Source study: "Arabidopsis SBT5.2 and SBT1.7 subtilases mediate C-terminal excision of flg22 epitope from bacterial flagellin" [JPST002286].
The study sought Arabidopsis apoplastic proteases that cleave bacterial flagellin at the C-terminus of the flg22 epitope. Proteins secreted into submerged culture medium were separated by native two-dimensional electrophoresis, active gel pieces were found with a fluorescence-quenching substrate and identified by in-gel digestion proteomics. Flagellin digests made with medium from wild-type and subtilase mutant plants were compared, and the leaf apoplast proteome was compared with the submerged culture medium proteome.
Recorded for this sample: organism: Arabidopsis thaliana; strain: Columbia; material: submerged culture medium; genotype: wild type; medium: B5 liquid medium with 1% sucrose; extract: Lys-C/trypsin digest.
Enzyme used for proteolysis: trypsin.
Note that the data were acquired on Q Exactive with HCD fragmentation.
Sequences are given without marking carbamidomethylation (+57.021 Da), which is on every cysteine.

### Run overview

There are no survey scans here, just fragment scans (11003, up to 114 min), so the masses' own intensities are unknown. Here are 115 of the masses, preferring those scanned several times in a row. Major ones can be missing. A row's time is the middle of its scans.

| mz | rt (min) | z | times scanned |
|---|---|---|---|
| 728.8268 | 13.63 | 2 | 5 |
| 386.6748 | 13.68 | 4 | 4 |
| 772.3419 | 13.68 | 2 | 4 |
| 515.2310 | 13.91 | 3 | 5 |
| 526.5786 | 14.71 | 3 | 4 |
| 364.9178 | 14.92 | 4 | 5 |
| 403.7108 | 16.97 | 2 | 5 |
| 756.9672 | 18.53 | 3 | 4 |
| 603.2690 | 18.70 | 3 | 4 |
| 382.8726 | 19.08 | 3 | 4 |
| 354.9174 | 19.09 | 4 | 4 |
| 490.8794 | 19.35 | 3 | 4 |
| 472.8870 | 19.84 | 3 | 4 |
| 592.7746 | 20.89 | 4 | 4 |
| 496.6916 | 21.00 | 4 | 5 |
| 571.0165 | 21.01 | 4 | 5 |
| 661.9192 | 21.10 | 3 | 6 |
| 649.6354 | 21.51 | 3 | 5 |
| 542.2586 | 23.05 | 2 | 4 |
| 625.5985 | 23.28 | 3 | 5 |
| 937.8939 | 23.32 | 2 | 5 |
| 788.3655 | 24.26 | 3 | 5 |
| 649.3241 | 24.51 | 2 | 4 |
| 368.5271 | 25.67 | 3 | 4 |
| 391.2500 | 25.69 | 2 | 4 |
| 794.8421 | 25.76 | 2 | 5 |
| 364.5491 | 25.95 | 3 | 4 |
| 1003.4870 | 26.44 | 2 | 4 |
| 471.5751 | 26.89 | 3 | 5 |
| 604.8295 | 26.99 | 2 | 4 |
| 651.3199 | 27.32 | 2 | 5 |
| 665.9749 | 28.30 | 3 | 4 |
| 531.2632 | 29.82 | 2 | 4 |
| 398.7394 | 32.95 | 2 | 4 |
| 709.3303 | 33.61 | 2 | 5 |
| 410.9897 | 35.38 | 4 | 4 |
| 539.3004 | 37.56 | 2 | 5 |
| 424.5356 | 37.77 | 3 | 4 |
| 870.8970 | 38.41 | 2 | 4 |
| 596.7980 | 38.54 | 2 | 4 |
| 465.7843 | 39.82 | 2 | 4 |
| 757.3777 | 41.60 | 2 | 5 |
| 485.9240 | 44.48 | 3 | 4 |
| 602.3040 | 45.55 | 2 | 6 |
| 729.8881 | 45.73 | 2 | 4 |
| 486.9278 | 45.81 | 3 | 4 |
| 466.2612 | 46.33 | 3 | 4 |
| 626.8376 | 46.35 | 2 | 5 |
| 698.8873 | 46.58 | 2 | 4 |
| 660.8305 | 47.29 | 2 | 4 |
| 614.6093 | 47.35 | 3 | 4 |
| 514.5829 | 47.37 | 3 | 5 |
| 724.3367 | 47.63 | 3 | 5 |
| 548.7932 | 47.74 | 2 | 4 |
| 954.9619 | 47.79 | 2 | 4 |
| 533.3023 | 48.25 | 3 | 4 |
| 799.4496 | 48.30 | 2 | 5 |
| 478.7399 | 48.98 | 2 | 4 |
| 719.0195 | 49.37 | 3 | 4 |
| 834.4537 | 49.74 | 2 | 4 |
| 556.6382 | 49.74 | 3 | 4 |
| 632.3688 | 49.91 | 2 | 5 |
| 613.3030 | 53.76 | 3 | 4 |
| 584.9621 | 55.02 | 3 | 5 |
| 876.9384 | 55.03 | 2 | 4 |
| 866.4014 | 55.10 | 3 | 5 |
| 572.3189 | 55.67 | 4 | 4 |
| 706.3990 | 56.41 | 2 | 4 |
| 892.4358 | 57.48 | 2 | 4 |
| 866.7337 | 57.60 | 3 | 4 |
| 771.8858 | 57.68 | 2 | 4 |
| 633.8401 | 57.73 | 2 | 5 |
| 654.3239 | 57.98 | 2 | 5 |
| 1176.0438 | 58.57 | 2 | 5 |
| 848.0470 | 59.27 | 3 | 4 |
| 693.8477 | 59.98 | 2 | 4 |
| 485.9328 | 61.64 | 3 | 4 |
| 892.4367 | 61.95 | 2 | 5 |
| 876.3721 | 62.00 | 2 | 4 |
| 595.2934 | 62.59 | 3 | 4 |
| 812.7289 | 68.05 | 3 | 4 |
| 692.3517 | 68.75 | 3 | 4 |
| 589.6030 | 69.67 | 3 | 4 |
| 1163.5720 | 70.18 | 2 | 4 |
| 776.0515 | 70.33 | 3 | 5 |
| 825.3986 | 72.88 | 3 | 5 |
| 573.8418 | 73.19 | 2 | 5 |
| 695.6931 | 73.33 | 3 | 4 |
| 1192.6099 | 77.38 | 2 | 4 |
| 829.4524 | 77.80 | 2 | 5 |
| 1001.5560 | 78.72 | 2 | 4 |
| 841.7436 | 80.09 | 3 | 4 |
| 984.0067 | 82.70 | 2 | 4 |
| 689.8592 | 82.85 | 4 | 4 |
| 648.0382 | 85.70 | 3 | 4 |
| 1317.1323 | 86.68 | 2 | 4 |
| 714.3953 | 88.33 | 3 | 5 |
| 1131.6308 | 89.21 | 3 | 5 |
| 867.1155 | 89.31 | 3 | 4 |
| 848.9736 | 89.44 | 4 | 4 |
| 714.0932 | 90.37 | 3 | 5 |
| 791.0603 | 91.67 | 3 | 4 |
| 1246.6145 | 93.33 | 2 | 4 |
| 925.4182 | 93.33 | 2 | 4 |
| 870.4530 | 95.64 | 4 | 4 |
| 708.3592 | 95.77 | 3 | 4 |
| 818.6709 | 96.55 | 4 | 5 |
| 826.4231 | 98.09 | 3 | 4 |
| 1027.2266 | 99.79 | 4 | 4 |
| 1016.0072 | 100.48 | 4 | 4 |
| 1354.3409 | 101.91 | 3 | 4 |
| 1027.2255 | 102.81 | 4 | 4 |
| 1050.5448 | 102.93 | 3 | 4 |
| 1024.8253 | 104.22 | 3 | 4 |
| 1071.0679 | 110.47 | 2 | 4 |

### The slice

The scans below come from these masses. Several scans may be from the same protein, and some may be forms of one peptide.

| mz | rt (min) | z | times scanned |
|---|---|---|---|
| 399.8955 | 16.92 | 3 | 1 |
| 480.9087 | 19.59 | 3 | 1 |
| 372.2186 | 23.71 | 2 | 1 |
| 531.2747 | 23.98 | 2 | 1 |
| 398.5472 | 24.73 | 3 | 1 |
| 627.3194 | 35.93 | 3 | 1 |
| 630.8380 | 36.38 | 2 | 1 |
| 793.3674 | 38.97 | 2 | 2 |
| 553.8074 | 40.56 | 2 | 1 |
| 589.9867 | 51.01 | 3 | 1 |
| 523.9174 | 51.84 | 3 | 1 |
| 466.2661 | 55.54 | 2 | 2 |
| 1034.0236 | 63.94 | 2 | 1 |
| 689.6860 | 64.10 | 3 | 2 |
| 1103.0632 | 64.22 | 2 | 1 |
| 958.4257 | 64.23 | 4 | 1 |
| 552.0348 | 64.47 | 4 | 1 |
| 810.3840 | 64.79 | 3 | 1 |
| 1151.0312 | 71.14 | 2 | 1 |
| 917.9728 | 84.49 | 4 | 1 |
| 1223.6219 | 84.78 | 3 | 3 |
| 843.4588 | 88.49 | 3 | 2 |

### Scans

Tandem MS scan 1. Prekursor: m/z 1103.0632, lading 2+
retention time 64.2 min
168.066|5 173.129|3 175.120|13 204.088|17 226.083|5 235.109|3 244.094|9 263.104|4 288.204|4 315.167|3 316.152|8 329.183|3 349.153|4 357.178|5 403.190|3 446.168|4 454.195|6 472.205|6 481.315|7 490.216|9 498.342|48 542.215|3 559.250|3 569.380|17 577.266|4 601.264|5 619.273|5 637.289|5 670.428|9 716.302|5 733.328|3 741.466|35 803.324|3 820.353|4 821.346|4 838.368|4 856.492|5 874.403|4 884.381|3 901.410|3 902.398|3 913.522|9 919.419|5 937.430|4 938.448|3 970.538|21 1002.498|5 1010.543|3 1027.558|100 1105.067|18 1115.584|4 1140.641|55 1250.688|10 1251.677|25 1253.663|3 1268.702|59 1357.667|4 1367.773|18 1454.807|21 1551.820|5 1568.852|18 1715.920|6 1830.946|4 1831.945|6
Identified fragments:
175.120: y1
235.109: int. DF-CO
244.094: b3-H2O
263.104: int. DF
288.204: y2
315.167: int. SVQ
316.152: int. SLD
349.153: int. FNS
357.178: b4-H2O
472.205: b5-H2O
481.315: y4-NH3
490.216: b5
498.342: y4
569.380: y5
619.273: b6-H2O
637.289: b6
670.428: y6
741.466: y7
820.353: b8-H2O
838.368: b8
856.492: y8
913.522: y9
919.419: b9-H2O
937.430: b9
970.538: y10
1010.543: y11-NH3
1027.558: y11
1140.641: y12
1250.688: y13-H2O
1251.677: y13-NH3
1268.702: y13
1367.773: y14
1454.807: y15
1551.820: y16-NH3
1568.852: y16
1715.920: y17
1830.946: y18
1831.945: y18 isotope
Proposed peptides:
1. SSSLDFNSVQLGGGDATAPLLR | 99%
Protein: Protein ASPARTIC PROTEASE IN GUARD CELL 1 (ASPG1, Q9LS40, Arabidopsis thaliana)

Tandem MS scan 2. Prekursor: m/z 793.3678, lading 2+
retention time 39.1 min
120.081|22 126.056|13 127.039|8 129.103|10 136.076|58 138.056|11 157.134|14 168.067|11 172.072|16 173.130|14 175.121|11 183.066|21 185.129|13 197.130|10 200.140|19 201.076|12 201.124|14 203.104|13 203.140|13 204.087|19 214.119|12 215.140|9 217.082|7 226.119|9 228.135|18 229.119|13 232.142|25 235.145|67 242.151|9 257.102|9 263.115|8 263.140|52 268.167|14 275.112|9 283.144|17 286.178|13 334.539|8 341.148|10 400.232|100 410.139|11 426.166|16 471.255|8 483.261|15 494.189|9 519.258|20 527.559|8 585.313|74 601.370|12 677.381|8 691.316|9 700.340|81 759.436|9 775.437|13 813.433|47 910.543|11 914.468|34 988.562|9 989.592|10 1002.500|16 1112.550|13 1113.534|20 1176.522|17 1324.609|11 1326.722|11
Identified fragments:
120.081: immonium F
136.076: immonium Y
175.121: y1
197.130: int. TI-H2O
201.124: int. ID-CO
215.140: int. TI
226.119: int. QP
229.119: int. ID
232.142: y2
235.145: a2
263.140: b2
400.232: y4
410.139: int. FDM[Oxidation]
426.166: int. YFD
585.313: y6
700.340: y7
813.433: y8
914.468: y9
Proposed peptides:
1. VYFDM[Oxidation]TIDGQPAGR | 99%
Protein: Peptidyl-prolyl cis-trans isomerase CYP18-3 (CYP18-3, P34790, Arabidopsis thaliana)

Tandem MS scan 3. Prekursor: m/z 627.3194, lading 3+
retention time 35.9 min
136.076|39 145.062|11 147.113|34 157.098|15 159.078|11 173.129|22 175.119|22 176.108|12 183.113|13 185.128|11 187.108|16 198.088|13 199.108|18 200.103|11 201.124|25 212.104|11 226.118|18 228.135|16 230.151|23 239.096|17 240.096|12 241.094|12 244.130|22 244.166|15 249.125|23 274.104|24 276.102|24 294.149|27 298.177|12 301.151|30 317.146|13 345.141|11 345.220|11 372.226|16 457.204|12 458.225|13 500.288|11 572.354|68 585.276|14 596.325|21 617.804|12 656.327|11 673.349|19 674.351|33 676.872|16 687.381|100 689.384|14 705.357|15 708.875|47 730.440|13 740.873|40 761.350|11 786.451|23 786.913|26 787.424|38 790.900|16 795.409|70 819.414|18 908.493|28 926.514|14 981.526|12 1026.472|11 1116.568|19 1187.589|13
Identified fragments:
145.062: b2
147.113: y1
226.118: b3-H2O
230.151: y2-CH4SO
244.130: b3
294.149: y2
301.151: b4
673.349: y12-CH4SO²⁺
705.357: y12²⁺
708.875: y13-CH4SO²⁺
740.873: y13²⁺
Proposed peptides:
1. SGVGVASMGVM[Oxidation]RPELVM[Oxidation]K | 65%
2. SGVGVASM[Oxidation]GVMRPELVM[Oxidation]K | 20%
Protein: V-type proton ATPase subunit c2 (VHA-c2, P59228, Arabidopsis thaliana) (or a close relative)

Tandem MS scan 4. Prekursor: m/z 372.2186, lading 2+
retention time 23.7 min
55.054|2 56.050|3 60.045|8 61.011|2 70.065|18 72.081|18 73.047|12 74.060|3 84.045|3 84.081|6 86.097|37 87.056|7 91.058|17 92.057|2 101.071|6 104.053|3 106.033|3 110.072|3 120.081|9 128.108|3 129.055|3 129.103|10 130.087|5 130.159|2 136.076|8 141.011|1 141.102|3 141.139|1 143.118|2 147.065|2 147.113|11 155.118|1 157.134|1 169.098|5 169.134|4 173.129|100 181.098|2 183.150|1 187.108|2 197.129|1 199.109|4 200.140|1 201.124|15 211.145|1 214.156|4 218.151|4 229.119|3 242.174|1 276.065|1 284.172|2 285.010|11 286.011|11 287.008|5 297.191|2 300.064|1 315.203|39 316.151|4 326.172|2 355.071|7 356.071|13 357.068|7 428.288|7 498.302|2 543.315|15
Identified fragments:
60.045: a1
70.065: immonium P
84.081: immonium K-NH3
86.097: immonium L/I
129.103: y1-H2O
130.087: y1-NH3
141.102: int. PA-CO
147.113: y1
169.098: int. PA
173.129: a2
183.150: int. LP-CO
200.140: y2-H2O
201.124: b2
211.145: int. LP
218.151: y2
229.119: int. LD
297.191: y3-H2O
315.203: y3
316.151: b3
326.172: int. DLP
428.288: y4
543.315: y5
Proposed peptides:
1. SLDLPAK | 98%
Protein: Protein ASPARTIC PROTEASE IN GUARD CELL 1 (ASPG1, Q9LS40, Arabidopsis thaliana)

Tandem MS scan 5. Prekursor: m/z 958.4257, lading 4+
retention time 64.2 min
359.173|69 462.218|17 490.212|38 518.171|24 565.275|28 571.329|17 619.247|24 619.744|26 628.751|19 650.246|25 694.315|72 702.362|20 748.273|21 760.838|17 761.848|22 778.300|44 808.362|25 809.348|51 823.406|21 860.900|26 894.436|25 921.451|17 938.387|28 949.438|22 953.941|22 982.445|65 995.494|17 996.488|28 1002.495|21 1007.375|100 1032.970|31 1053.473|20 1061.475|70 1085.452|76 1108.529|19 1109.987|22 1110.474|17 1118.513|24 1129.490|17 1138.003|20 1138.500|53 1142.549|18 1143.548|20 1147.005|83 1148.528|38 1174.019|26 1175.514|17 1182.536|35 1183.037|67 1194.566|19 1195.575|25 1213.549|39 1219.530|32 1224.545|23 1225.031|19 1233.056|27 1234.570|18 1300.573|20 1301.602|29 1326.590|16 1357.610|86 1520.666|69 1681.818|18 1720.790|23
Identified fragments:
359.173: int. PNF
490.212: int. PNFM
565.275: y4
571.329: b5
650.246: int. PNFMC
694.315: y5
702.362: b6
760.838: y12²⁺
778.300: int. PNFMCQ
808.362: y13-H2O²⁺
809.348: y6
860.900: y14²⁺
938.387: y7
953.941: y16²⁺
982.445: y17²⁺
1032.970: y18²⁺
1061.475: y19²⁺
1085.452: y8
1109.987: y20-NH3²⁺
1118.513: y20²⁺
1138.003: y21-H2O²⁺
1138.500: y21-NH3²⁺
1147.005: y21²⁺
1174.019: y22-NH3²⁺
1182.536: y22²⁺
1183.037: y22²⁺ isotope
1213.549: y9
1219.530: b11
1224.545: y23-NH3²⁺
1233.056: y23²⁺
1300.573: y10
1357.610: y11
1520.666: y12
1720.790: y14
Proposed peptides:
1. VIPNFMCQGGDFTAGNGTGGESIYGSKFEDENFER | 99%
Protein: Peptidyl-prolyl cis-trans isomerase CYP18-3 (CYP18-3, P34790, Arabidopsis thaliana)

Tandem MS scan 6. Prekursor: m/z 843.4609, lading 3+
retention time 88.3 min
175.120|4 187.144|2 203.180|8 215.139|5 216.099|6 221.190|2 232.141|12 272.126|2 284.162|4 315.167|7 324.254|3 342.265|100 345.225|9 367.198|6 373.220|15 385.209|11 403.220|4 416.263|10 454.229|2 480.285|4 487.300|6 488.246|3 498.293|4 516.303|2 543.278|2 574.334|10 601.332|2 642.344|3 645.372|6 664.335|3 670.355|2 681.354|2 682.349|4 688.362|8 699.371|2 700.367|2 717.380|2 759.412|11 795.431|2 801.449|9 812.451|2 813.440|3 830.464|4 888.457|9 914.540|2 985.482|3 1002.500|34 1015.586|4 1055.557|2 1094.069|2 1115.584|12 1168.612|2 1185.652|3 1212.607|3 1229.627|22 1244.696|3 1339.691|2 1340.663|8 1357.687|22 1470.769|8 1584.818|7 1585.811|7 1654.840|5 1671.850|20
Identified fragments:
175.120: y1
216.099: b2
315.167: b3
373.220: y3
488.246: y4
543.278: b5
601.332: y5
642.344: b6
670.355: y6-H2O
688.362: y6
801.449: y7
914.540: y8
1015.586: y9
1244.696: y11
Proposed peptides:
1. TNVLDVVSSLQQTQTILSLDPTR | 90%
Protein: Protein ASPARTIC PROTEASE IN GUARD CELL 1 (ASPG1, Q9LS40, Arabidopsis thaliana)

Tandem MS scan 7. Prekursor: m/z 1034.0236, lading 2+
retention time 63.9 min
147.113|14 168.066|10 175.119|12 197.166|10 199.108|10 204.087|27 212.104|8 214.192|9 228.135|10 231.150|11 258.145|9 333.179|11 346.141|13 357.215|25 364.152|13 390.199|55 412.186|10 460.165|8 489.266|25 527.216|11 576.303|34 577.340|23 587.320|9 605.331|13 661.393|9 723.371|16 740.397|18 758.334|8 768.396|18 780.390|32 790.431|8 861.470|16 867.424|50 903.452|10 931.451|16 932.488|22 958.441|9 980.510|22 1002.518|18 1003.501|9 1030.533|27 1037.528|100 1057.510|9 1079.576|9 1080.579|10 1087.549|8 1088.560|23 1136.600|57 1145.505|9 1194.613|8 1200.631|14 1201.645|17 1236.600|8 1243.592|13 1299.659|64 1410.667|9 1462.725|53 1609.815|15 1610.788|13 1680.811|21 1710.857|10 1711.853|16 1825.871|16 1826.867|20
Identified fragments:
147.113: y1
214.192: a2
258.145: y2-H2O
333.179: y3
346.141: int. DTF-H2O
357.215: b3
364.152: int. DTF
390.199: y4
412.186: int. TFY
489.266: y5
527.216: int. DTFY
576.303: y6
577.340: a5
587.320: b5-H2O
605.331: b5
723.371: y7
740.397: a6
768.396: b6
780.390: y8
867.424: y9
931.451: b7
980.510: y10
1030.533: b8
1037.528: y11
1087.549: b9
1136.600: y12
1200.631: b10
1299.659: y13
1462.725: y14
1710.857: y16
1711.853: y16 isotope
1825.871: y17
1826.867: y17 isotope
Proposed peptides:
1. KIDTFYYVGLSGFSVGGEK | 99%
Protein: Protein ASPARTIC PROTEASE IN GUARD CELL 1 (ASPG1, Q9LS40, Arabidopsis thaliana)

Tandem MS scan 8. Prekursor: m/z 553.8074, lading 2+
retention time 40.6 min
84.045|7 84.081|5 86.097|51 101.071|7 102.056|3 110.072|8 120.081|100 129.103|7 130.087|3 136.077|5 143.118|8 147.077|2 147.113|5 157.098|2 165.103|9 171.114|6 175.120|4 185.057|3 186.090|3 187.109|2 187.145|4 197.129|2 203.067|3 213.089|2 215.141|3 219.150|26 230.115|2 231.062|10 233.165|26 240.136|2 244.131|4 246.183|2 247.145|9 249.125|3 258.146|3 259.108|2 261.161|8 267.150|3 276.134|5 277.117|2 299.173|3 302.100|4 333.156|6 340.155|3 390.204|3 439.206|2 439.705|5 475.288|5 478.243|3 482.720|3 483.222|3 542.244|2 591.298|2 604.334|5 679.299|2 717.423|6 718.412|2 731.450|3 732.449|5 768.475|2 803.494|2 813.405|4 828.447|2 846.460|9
Identified fragments:
84.045: immonium E-H2O
84.081: immonium K-NH3
86.097: immonium L/I
101.071: immonium Q
102.056: immonium E
120.081: immonium F
129.103: y1-H2O
130.087: y1-NH3
147.113: y1
230.115: int. TQ
233.165: a2
246.183: y2
261.161: b2
390.204: b3
475.288: y4
604.334: y5
717.423: y6
828.447: y7-H2O
846.460: y7
Proposed peptides:
1. LFEIETQVK | 99%
Protein: Protein disulfide isomerase-like 1-3 (PDIL1-3, Q8VX13, Arabidopsis thaliana)

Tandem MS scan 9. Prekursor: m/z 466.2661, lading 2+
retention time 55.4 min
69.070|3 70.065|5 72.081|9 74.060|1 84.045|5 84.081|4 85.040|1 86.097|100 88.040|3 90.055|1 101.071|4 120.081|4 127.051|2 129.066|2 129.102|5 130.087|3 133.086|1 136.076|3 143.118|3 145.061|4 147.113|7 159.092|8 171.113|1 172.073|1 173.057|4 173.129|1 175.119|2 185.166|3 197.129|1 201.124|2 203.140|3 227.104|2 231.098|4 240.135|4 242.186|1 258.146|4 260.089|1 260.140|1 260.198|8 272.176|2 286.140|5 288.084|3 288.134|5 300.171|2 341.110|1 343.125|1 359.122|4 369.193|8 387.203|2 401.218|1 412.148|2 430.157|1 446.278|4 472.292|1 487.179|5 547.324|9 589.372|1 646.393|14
Identified fragments:
72.081: immonium V
74.060: immonium T
84.081: immonium K-NH3
86.097: immonium L/I
88.040: a1
129.102: y1-H2O
130.087: y1-NH3
143.118: int. GI-CO
145.061: a2
147.113: y1
159.092: immonium W
171.113: int. GI
173.057: b2
173.129: int. VT-CO
201.124: int. VT
242.186: y2-H2O
258.146: a3
260.140: int. TW-CO
260.198: y2
272.176: int. WL-CO
286.140: b3
288.134: int. TW
300.171: int. WL
369.193: int. VTW-H2O
387.203: int. VTW
401.218: int. TWL
446.278: y3
547.324: y4
646.393: y5
Proposed peptides:
1. DGIVTWLK | 99%
Protein: Protein disulfide isomerase-like 1-3 (PDIL1-3, Q8VX13, Arabidopsis thaliana)

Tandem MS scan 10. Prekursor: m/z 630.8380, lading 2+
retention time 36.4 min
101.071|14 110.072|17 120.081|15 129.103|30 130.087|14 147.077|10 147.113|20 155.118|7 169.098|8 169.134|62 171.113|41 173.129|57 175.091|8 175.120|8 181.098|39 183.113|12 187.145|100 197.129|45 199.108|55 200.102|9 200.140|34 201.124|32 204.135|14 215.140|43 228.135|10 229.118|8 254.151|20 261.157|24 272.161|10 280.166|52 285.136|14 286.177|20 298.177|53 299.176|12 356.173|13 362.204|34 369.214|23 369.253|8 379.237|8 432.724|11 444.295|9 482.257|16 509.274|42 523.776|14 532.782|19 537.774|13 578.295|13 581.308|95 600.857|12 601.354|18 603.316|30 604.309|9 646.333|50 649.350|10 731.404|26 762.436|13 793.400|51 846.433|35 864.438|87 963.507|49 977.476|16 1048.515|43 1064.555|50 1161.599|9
Identified fragments:
110.072: immonium H
120.081: immonium F
129.103: y1-H2O
130.087: y1-NH3
147.113: y1
169.134: a2
171.113: int. VA
173.129: int. TV-CO
181.098: int. PT-H2O
183.113: int. TV-H2O
197.129: b2
199.108: int. PT
201.124: int. TV
204.135: y2
254.151: int. TVA-H2O
261.157: y3
272.161: int. TVA
280.166: b3-H2O
285.136: int. FH
298.177: b3
356.173: int. AFH
362.204: y4
369.214: int. PTVA
379.237: b4-H2O
432.724: y8²⁺
482.257: y9²⁺
509.274: y5
523.776: y10-H2O²⁺
532.782: y10²⁺
581.308: y11²⁺
646.333: y6
793.400: y7
846.433: y8-H2O
864.438: y8
963.507: y9
1064.555: y10
1161.599: y11
Proposed peptides:
1. VPTVAFHFTGGK | 99%
Protein: Protein ASPARTIC PROTEASE IN GUARD CELL 1 (ASPG1, Q9LS40, Arabidopsis thaliana)

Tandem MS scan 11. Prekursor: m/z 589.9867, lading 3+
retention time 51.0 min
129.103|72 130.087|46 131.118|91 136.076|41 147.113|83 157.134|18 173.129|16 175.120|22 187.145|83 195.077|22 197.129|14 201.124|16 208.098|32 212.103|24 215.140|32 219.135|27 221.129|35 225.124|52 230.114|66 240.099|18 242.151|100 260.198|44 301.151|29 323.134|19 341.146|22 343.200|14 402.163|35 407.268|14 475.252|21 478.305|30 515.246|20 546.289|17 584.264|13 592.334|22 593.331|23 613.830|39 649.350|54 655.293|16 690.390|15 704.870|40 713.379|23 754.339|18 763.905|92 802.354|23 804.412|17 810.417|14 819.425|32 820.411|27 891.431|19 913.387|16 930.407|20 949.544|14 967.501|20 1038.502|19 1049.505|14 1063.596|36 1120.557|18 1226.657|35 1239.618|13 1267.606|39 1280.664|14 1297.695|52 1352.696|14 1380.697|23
Identified fragments:
129.103: y1-H2O
130.087: y1-NH3
136.076: immonium Y
147.113: y1
173.129: int. SL-CO
201.124: int. SL
212.103: int. QT-H2O
225.124: b2-NH3
230.114: int. QT
242.151: b2
260.198: y2
301.151: int. TQA
343.200: b3
407.268: y3
478.305: y4
593.331: y5
613.830: y10²⁺
649.350: y11²⁺
704.870: y12-NH3²⁺
713.379: y12²⁺
763.905: y13²⁺
819.425: y14-NH3²⁺
949.544: y8
1063.596: y9
1226.657: y10
1280.664: y11-NH3
1297.695: y11
Proposed peptides:
1. LQTQAYNSLRDAFLK | 99%
Protein: Protein ASPARTIC PROTEASE IN GUARD CELL 1 (ASPG1, Q9LS40, Arabidopsis thaliana)

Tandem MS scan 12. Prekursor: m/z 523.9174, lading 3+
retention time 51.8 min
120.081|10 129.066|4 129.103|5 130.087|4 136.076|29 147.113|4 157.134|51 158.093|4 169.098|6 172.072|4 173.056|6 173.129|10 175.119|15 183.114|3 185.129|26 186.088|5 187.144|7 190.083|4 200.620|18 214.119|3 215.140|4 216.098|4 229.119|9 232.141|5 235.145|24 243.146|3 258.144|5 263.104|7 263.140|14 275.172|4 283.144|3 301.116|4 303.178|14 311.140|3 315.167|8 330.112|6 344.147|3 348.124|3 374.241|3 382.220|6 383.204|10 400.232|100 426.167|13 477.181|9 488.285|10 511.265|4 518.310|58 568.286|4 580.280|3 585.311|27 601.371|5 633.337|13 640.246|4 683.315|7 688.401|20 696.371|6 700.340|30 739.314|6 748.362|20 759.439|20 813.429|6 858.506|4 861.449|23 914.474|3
Against scan 2, the neutral mass is about 15.99 Da lighter. Recurring here: that scan's b2, y1, y2, y4, y6, y7, y8 and y9.
Identified fragments:
120.081: immonium F
129.066: int. AG
136.076: immonium Y
158.093: y1-NH3
169.098: int. PA
173.056: int. DG
175.119: y1
186.088: int. GQ
187.144: int. TI-CO
200.620: y4²⁺
215.140: int. TI
229.119: int. ID
232.141: y2
235.145: a2
263.104: int. FD
263.140: b2
283.144: int. YF-CO
301.116: int. DGQ
303.178: y3
311.140: int. YF
330.112: int. DMT-H2O
348.124: int. DMT
382.220: y4-H2O
383.204: y4-NH3
400.232: y4
426.167: int. YFD
511.265: y5-NH3
568.286: y6-NH3
585.311: y6
683.315: y7-NH3
700.340: y7
739.314: b6-H2O
813.429: y8
914.474: y9
Proposed peptides:
1. VYFDMTIDGQPAGR | 99%
Protein: Peptidyl-prolyl cis-trans isomerase CYP18-3 (CYP18-3, P34790, Arabidopsis thaliana)
Further peaks fit a co-eluting peptide: ALTVNTNVASLNVQK (3+), giving y1 147.113, b2 185.129, y2 275.172, y3 374.241, y4 488.285, y5 601.371, y6 688.401, y7 759.439, y8 858.506

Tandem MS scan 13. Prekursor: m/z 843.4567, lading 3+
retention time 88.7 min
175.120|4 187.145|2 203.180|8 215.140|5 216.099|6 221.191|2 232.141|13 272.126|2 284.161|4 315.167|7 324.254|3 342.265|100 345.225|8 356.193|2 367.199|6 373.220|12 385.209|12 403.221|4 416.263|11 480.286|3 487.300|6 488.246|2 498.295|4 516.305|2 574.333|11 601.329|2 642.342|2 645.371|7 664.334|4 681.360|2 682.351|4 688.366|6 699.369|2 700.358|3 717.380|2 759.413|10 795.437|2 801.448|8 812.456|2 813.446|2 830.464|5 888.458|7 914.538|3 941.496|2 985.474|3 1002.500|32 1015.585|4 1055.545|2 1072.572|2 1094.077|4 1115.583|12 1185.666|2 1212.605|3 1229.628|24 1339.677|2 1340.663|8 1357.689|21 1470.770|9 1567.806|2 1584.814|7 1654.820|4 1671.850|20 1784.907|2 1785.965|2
The same precursor as scan 6 and at about the same time. Recurring here: that scan's y1, y3, y4, y5, y6, y7, y8 and y9.
Identified fragments:
175.120: y1
216.099: b2
315.167: b3
356.193: y3-NH3
373.220: y3
488.246: y4
601.329: y5
642.342: b6
688.366: y6
801.448: y7
914.538: y8
1015.585: y9
Proposed peptides:
1. TNVLDVVSSLQQTQTILSLDPTR | 90%
Protein: Protein ASPARTIC PROTEASE IN GUARD CELL 1 (ASPG1, Q9LS40, Arabidopsis thaliana)

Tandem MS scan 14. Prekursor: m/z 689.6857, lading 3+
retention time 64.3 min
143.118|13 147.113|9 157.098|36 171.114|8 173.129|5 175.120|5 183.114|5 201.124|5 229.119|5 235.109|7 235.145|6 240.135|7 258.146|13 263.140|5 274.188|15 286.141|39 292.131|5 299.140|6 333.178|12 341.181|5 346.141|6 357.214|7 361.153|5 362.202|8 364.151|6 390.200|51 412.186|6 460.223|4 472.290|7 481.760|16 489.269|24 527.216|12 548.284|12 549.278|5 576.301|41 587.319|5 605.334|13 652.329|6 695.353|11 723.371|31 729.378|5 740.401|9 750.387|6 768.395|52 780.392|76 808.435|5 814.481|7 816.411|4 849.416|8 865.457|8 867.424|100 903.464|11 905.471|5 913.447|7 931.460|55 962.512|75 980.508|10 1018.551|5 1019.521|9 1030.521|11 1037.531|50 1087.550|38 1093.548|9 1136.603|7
The same neutral mass as scan 7, in a different charge state and at about the same time. Recurring here: scan 7's y5, y6, y7, y8, y9, y10, y11 and y12.
Identified fragments:
143.118: int. GL-CO
147.113: y1
171.114: int. GL
173.129: int. LS-CO
183.114: int. LS-H2O
201.124: int. LS
229.119: int. ID
235.109: int. FS
235.145: int. YV-CO
258.146: y2-H2O
263.140: int. YV
292.131: int. SGF
333.178: y3
346.141: int. DTF-H2O
357.214: b3
364.151: int. DTF
390.200: y4
412.186: int. TFY
489.269: y5
527.216: int. DTFY
576.301: y6
587.319: b5-H2O
605.334: b5
723.371: y7
740.401: a6
750.387: b6-H2O
768.395: b6
780.392: y8
849.416: y9-H2O
867.424: y9
903.464: a7
913.447: y17²⁺
931.460: b7
980.508: y10
1019.521: y11-H2O
1030.521: b8
1037.531: y11
1087.550: b9
1136.603: y12
Proposed peptides:
1. KIDTFYYVGLSGFSVGGEK | 99%
Protein: Protein ASPARTIC PROTEASE IN GUARD CELL 1 (ASPG1, Q9LS40, Arabidopsis thaliana)
Further peaks fit a co-eluting peptide: GVEMPGLFWGASK (2+), giving b2 157.098, b3 286.141, y5 548.284, y6 695.353, y7 808.435, y8 865.457, y9 962.512, y10 1093.548

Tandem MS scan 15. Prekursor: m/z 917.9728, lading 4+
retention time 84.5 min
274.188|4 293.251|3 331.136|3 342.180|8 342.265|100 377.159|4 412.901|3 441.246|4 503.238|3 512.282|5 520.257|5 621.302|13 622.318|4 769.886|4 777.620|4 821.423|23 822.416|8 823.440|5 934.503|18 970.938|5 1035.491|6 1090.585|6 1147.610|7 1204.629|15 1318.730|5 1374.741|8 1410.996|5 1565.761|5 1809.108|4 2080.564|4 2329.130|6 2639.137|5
Identified fragments:
342.180: b3
441.246: b4
503.238: y4-NH3
512.282: b5
520.257: y4
621.302: y5
821.423: y7
934.503: y8
970.938: b19²⁺
1090.585: y10
1147.610: y11
1204.629: y12
1374.741: y14
Proposed peptides:
1. INNVALGCGHDNEGLFTGAAGLLGLGGGVLSITNQMK | 90%
Protein: Protein ASPARTIC PROTEASE IN GUARD CELL 1 (ASPG1, Q9LS40, Arabidopsis thaliana)

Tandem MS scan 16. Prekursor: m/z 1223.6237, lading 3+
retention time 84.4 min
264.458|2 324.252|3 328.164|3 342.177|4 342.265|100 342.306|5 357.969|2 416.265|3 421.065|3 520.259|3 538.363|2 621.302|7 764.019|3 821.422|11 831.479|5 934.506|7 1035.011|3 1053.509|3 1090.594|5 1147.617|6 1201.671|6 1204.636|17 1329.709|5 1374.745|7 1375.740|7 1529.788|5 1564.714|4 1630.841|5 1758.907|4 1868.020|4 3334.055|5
The same neutral mass as scan 15, in a different charge state and at about the same time. The peaks in common include scan 15's y4, y5, y7, y8, y10, y11, y12 and y14.
Identified fragments:
328.164: int. NNV
342.177: b3
520.259: y4
621.302: y5
821.422: y7
934.506: y8
1090.594: y10
1147.617: y11
1204.636: y12
1374.745: y14
1375.740: y14 isotope
1564.714: b15
Proposed peptides:
1. INNVALGCGHDNEGLFTGAAGLLGLGGGVLSITNQMK | 90%
Protein: Protein ASPARTIC PROTEASE IN GUARD CELL 1 (ASPG1, Q9LS40, Arabidopsis thaliana)

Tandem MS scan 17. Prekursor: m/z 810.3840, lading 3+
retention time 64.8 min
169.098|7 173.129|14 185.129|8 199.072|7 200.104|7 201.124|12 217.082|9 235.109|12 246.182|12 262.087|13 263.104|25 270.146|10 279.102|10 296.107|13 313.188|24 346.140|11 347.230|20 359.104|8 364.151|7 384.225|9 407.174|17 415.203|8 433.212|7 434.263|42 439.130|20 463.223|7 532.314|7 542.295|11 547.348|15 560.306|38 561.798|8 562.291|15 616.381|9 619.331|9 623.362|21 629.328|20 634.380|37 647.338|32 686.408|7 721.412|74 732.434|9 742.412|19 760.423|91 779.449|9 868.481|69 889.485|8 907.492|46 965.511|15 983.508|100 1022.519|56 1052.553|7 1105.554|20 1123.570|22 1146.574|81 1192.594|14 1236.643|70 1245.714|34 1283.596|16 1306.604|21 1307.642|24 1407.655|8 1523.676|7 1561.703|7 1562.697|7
Identified fragments:
169.098: b2-NH3
173.129: int. SI-CO
199.072: int. DT-H2O
201.124: int. SI
217.082: int. DT
235.109: int. FS
246.182: y2
262.087: int. TC
263.104: int. FD
346.140: int. FDT-H2O
347.230: y3
364.151: int. FDT
434.263: y4
439.130: int. CYD
463.223: int. SLFD
532.314: a6
542.295: b6-H2O
547.348: y5
560.306: b6
562.291: b11²⁺
629.328: b7-H2O
634.380: y6
647.338: b7
721.412: y7
742.412: b8-H2O
760.423: b8
868.481: y8
889.485: b9-H2O
907.492: b9
983.508: y9
1022.519: b10
1105.554: b11-H2O
1123.570: b11
1146.574: y10
1283.596: b12
1306.604: y11
1407.655: y12
1561.703: b14
1562.697: b14 isotope
Proposed peptides:
1. KGSSSISLFDTCYDFSSLSTVK | 90%
Protein: Protein ASPARTIC PROTEASE IN GUARD CELL 1 (ASPG1, Q9LS40, Arabidopsis thaliana)
Further peaks fit a co-eluting peptide: ALQAPSSWYGLISAR (2+), giving b2 185.129, b3 313.188, b4 384.225, y6 616.381, y7 779.449, y9 1052.553, y11 1236.643

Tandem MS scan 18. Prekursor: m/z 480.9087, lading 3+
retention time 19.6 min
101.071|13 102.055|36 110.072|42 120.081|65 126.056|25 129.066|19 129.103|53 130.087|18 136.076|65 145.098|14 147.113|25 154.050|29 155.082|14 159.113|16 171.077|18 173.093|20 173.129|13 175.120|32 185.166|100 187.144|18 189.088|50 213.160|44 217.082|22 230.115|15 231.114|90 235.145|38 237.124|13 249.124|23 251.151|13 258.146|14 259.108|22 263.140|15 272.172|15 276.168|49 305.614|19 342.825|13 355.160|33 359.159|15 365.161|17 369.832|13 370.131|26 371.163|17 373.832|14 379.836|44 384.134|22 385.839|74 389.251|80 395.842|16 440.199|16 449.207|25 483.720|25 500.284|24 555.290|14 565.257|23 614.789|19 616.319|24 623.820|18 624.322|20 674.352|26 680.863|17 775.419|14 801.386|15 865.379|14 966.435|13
Identified fragments:
102.055: immonium E
129.103: y1-H2O
130.087: y1-NH3
136.076: immonium Y
147.113: y1
185.166: a2
213.160: b2
483.720: y8²⁺
565.257: y9²⁺
614.789: y10²⁺
801.386: y7-CH4SO
865.379: y7
966.435: y8
Proposed peptides:
1. VLVYTGNEDM[Oxidation]RK | 90%
Protein: Protein disulfide isomerase-like 1-3 (PDIL1-3, Q8VX13, Arabidopsis thaliana)

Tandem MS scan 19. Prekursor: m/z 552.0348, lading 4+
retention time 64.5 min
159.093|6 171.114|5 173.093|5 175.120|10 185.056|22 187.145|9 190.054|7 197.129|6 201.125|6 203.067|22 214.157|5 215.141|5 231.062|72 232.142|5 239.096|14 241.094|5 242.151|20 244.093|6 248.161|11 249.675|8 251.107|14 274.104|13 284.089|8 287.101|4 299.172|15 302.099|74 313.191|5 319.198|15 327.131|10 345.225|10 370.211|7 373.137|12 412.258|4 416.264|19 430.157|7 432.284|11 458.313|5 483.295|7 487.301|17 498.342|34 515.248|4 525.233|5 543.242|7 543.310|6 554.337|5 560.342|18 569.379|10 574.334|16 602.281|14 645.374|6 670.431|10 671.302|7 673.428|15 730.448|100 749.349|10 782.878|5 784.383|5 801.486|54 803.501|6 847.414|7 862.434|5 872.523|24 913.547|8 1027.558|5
Same neutral mass as scan 1, in a different charge state and at about the same time. The peaks in common include that scan's y1, y4, y5, y6 and y11.
Identified fragments:
175.120: y1
244.093: b3-H2O
249.675: y4²⁺
498.342: y4
569.379: y5
670.431: y6
1027.558: y11
Proposed peptides:
1. SSSLDFNSVQLGGGDATAPLLR | 60%
Protein: Protein ASPARTIC PROTEASE IN GUARD CELL 1 (ASPG1, Q9LS40, Arabidopsis thaliana), if the peptide is right

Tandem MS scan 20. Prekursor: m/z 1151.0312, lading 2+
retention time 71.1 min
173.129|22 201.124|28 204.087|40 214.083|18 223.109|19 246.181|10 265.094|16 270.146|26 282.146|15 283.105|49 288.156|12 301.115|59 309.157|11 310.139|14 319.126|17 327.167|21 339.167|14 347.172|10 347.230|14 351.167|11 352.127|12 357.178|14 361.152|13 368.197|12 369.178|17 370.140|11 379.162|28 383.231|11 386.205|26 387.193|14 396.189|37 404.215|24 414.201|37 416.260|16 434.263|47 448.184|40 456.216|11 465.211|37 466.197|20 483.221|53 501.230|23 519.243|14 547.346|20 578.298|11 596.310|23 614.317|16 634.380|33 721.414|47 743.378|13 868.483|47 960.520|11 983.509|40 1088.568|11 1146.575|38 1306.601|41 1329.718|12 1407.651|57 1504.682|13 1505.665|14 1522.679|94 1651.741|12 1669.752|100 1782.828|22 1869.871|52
Relative to scan 17, this peptide measures about 128.08 Da lighter. Shared peaks include scan 17's y5, y6, y7, y8, y9, y10, y11 and y12. Moved by the same mass: that scan's b7 to 519.243 (b6 here).
Identified fragments:
173.129: int. SI-CO
201.124: int. SI
214.083: b3-H2O
246.181: y2
270.146: int. SSI-H2O
288.156: int. SSI
301.115: b4-H2O
319.126: b4
347.230: y3
414.201: b5-H2O
434.263: y4
501.230: b6-H2O
519.243: b6
547.346: y5
614.317: b7-H2O
634.380: y6
721.414: y7
868.483: y8
983.509: y9
1146.575: y10
1306.601: y11
1407.651: y12
1504.682: y13-H2O
1505.665: y13-NH3
1522.679: y13
1651.741: y14-H2O
1669.752: y14
1782.828: y15
1869.871: y16
Proposed peptides:
1. GSSSISLFDTCYDFSSLSTVK | 99%
Protein: Protein ASPARTIC PROTEASE IN GUARD CELL 1 (ASPG1, Q9LS40, Arabidopsis thaliana)

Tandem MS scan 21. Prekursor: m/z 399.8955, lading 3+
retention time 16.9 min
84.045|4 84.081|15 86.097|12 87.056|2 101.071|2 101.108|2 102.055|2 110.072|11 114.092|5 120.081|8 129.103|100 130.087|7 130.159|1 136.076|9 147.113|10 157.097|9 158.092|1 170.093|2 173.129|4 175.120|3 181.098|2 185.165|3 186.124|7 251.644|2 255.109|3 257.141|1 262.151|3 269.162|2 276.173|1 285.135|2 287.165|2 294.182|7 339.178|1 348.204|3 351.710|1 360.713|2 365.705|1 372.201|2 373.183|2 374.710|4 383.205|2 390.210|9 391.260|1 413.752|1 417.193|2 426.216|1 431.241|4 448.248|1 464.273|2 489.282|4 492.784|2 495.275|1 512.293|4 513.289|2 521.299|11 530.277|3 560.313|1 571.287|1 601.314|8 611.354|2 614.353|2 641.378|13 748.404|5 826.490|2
Identified fragments:
84.081: immonium K-NH3
86.097: immonium L/I
101.108: immonium K
110.072: immonium H
120.081: immonium F
129.103: a2
130.087: y1-NH3
147.113: y1
157.097: b2
186.124: a3
257.141: int. HF-CO
276.173: y2-H2O
285.135: int. HF
294.182: y2
348.204: int. PLH
413.752: y7²⁺
431.241: y3
464.273: y8²⁺
492.784: y9²⁺
495.275: int. PLHF
512.293: y10-H2O²⁺
521.299: y10²⁺
641.378: y5
826.490: y7
Proposed peptides:
1. GVGGTGKPLHFK | 99%
Protein: Peptidyl-prolyl cis-trans isomerase CYP18-3 (CYP18-3, P34790, Arabidopsis thaliana)

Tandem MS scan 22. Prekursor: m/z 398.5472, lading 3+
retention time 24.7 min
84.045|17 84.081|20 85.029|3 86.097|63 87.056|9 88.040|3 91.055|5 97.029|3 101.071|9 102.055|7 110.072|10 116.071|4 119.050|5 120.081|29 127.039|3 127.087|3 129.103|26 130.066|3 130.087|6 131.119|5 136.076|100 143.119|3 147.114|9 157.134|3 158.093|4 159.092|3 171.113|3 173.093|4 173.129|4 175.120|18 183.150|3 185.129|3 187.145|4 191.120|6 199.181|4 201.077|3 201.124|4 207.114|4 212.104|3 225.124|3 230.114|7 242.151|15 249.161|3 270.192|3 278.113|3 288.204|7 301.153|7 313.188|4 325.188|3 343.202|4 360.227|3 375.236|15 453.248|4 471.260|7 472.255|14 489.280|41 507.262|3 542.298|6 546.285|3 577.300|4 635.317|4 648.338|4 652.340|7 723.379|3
Relative to scan 11, this peptide measures about 574.32 Da lighter. Shared peaks include that scan's b2 and b3. Shifted by that mass: that scan's y9 to 489.280 (y4 here), y10 to 652.340 (y5 here), y11 to 723.379 (y6 here).
Identified fragments:
84.045: immonium Q-NH3
86.097: immonium L/I
87.056: immonium N
101.071: immonium Q
136.076: immonium Y
158.093: y1-NH3
173.129: int. SL-CO
175.120: y1
201.124: int. SL
212.104: int. QT-H2O
225.124: b2-NH3
230.114: int. QT
242.151: b2
270.192: y2-H2O
278.113: int. YN
288.204: y2
301.153: int. TQA
325.188: b3-H2O
343.202: b3
375.236: y3
453.248: b4-H2O
471.260: b4
472.255: y4-NH3
489.280: y4
542.298: b5
635.317: y5-NH3
652.340: y5
723.379: y6
Proposed peptides:
1. LQTQAYNSLR | 99%
Protein: Protein ASPARTIC PROTEASE IN GUARD CELL 1 (ASPG1, Q9LS40, Arabidopsis thaliana)

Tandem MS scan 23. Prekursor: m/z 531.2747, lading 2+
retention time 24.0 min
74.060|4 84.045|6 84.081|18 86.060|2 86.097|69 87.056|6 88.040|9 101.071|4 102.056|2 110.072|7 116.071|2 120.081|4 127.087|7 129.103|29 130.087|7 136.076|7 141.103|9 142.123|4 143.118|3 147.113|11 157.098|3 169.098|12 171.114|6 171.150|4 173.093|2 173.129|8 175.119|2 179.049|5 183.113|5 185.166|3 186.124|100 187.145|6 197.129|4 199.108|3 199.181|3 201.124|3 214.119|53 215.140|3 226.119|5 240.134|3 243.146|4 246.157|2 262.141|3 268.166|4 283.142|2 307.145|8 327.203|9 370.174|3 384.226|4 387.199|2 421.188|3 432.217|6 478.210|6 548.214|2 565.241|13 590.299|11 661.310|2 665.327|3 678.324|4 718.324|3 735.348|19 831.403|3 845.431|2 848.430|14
Identified fragments:
84.081: immonium K-NH3
86.097: immonium L/I
87.056: a1
143.118: int. IG-CO
171.114: int. IG
173.129: int. LS-CO
179.049: y1
183.113: int. LS-H2O
186.124: a2
201.124: int. LS
214.119: b2
243.146: int. NK
307.145: y2
327.203: b3
384.226: b4
387.199: int. SGNK
421.188: y3
478.210: y4
548.214: y5-NH3
565.241: y5
678.324: y6
718.324: y7-NH3
735.348: y7
831.403: y8-NH3
848.430: y8
Proposed peptides:
1. NVIGLSGNKC | 99%
Protein: Protein ASPARTIC PROTEASE IN GUARD CELL 1 (ASPG1, Q9LS40, Arabidopsis thaliana)

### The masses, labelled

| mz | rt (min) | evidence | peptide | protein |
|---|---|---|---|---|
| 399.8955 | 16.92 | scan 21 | GVGGTGKPLHFK | CYP18-3 |
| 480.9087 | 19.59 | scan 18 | VLVYTGNEDM[Oxidation]RK | PDIL1-3 |
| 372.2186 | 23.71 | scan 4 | SLDLPAK | ASPG1 |
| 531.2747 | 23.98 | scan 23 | NVIGLSGNKC | ASPG1 |
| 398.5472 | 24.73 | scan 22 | LQTQAYNSLR | ASPG1 |
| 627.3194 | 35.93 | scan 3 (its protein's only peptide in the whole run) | SGVGVASMGVM[Oxidation]RPELVM[Oxidation]K (site uncertain) | VHA-c2 (or a close relative) (rests on one peptide) |
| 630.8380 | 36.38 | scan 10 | VPTVAFHFTGGK | ASPG1 |
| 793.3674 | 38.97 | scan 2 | VYFDM[Oxidation]TIDGQPAGR | CYP18-3 |
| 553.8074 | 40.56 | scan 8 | LFEIETQVK | PDIL1-3 |
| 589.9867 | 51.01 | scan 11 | LQTQAYNSLRDAFLK | ASPG1 |
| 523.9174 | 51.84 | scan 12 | VYFDMTIDGQPAGR | CYP18-3 |
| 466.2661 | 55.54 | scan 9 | DGIVTWLK | PDIL1-3 |
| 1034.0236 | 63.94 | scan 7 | KIDTFYYVGLSGFSVGGEK | ASPG1 |
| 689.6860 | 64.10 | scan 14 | KIDTFYYVGLSGFSVGGEK | ASPG1 |
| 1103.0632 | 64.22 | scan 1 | SSSLDFNSVQLGGGDATAPLLR | ASPG1 |
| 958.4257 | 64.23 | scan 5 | VIPNFMCQGGDFTAGNGTGGESIYGSKFEDENFER | CYP18-3 |
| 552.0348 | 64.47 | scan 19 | SSSLDFNSVQLGGGDATAPLLR (uncertain) | ASPG1, if the peptide is right |
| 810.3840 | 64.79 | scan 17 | KGSSSISLFDTCYDFSSLSTVK | ASPG1 |
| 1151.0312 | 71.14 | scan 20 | GSSSISLFDTCYDFSSLSTVK | ASPG1 |
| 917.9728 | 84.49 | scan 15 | INNVALGCGHDNEGLFTGAAGLLGLGGGVLSITNQMK | ASPG1 |
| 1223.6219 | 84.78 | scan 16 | INNVALGCGHDNEGLFTGAAGLLGLGGGVLSITNQMK | ASPG1 |
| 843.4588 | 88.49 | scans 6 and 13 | TNVLDVVSSLQQTQTILSLDPTR | ASPG1 |

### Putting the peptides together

- Scans 1, 4, 6, 7, 10, 11, 13, 14, 15, 16, 17, 20, 22 and 23: 11 peptides of Protein ASPARTIC PROTEASE IN GUARD CELL 1 (ASPG1, Q9LS40, Arabidopsis thaliana). These scans cover residues 35-57, 264-300, 316-337, 340-358, 387-401, 408-448 and 491-500 of its 500 residues. Scan 19 may belong here too.
- Scans 2, 5, 12 and 21: 3 peptides of Peptidyl-prolyl cis-trans isomerase CYP18-3 (CYP18-3, P34790, Arabidopsis thaliana). These scans cover residues 6-19, 45-56 and 63-97 of its 172 residues.
- Scans 8, 9 and 18: 3 peptides of Protein disulfide isomerase-like 1-3 (PDIL1-3, Q8VX13, Arabidopsis thaliana). These scans cover residues 193-200, 265-273 and 387-398 of its 579 residues.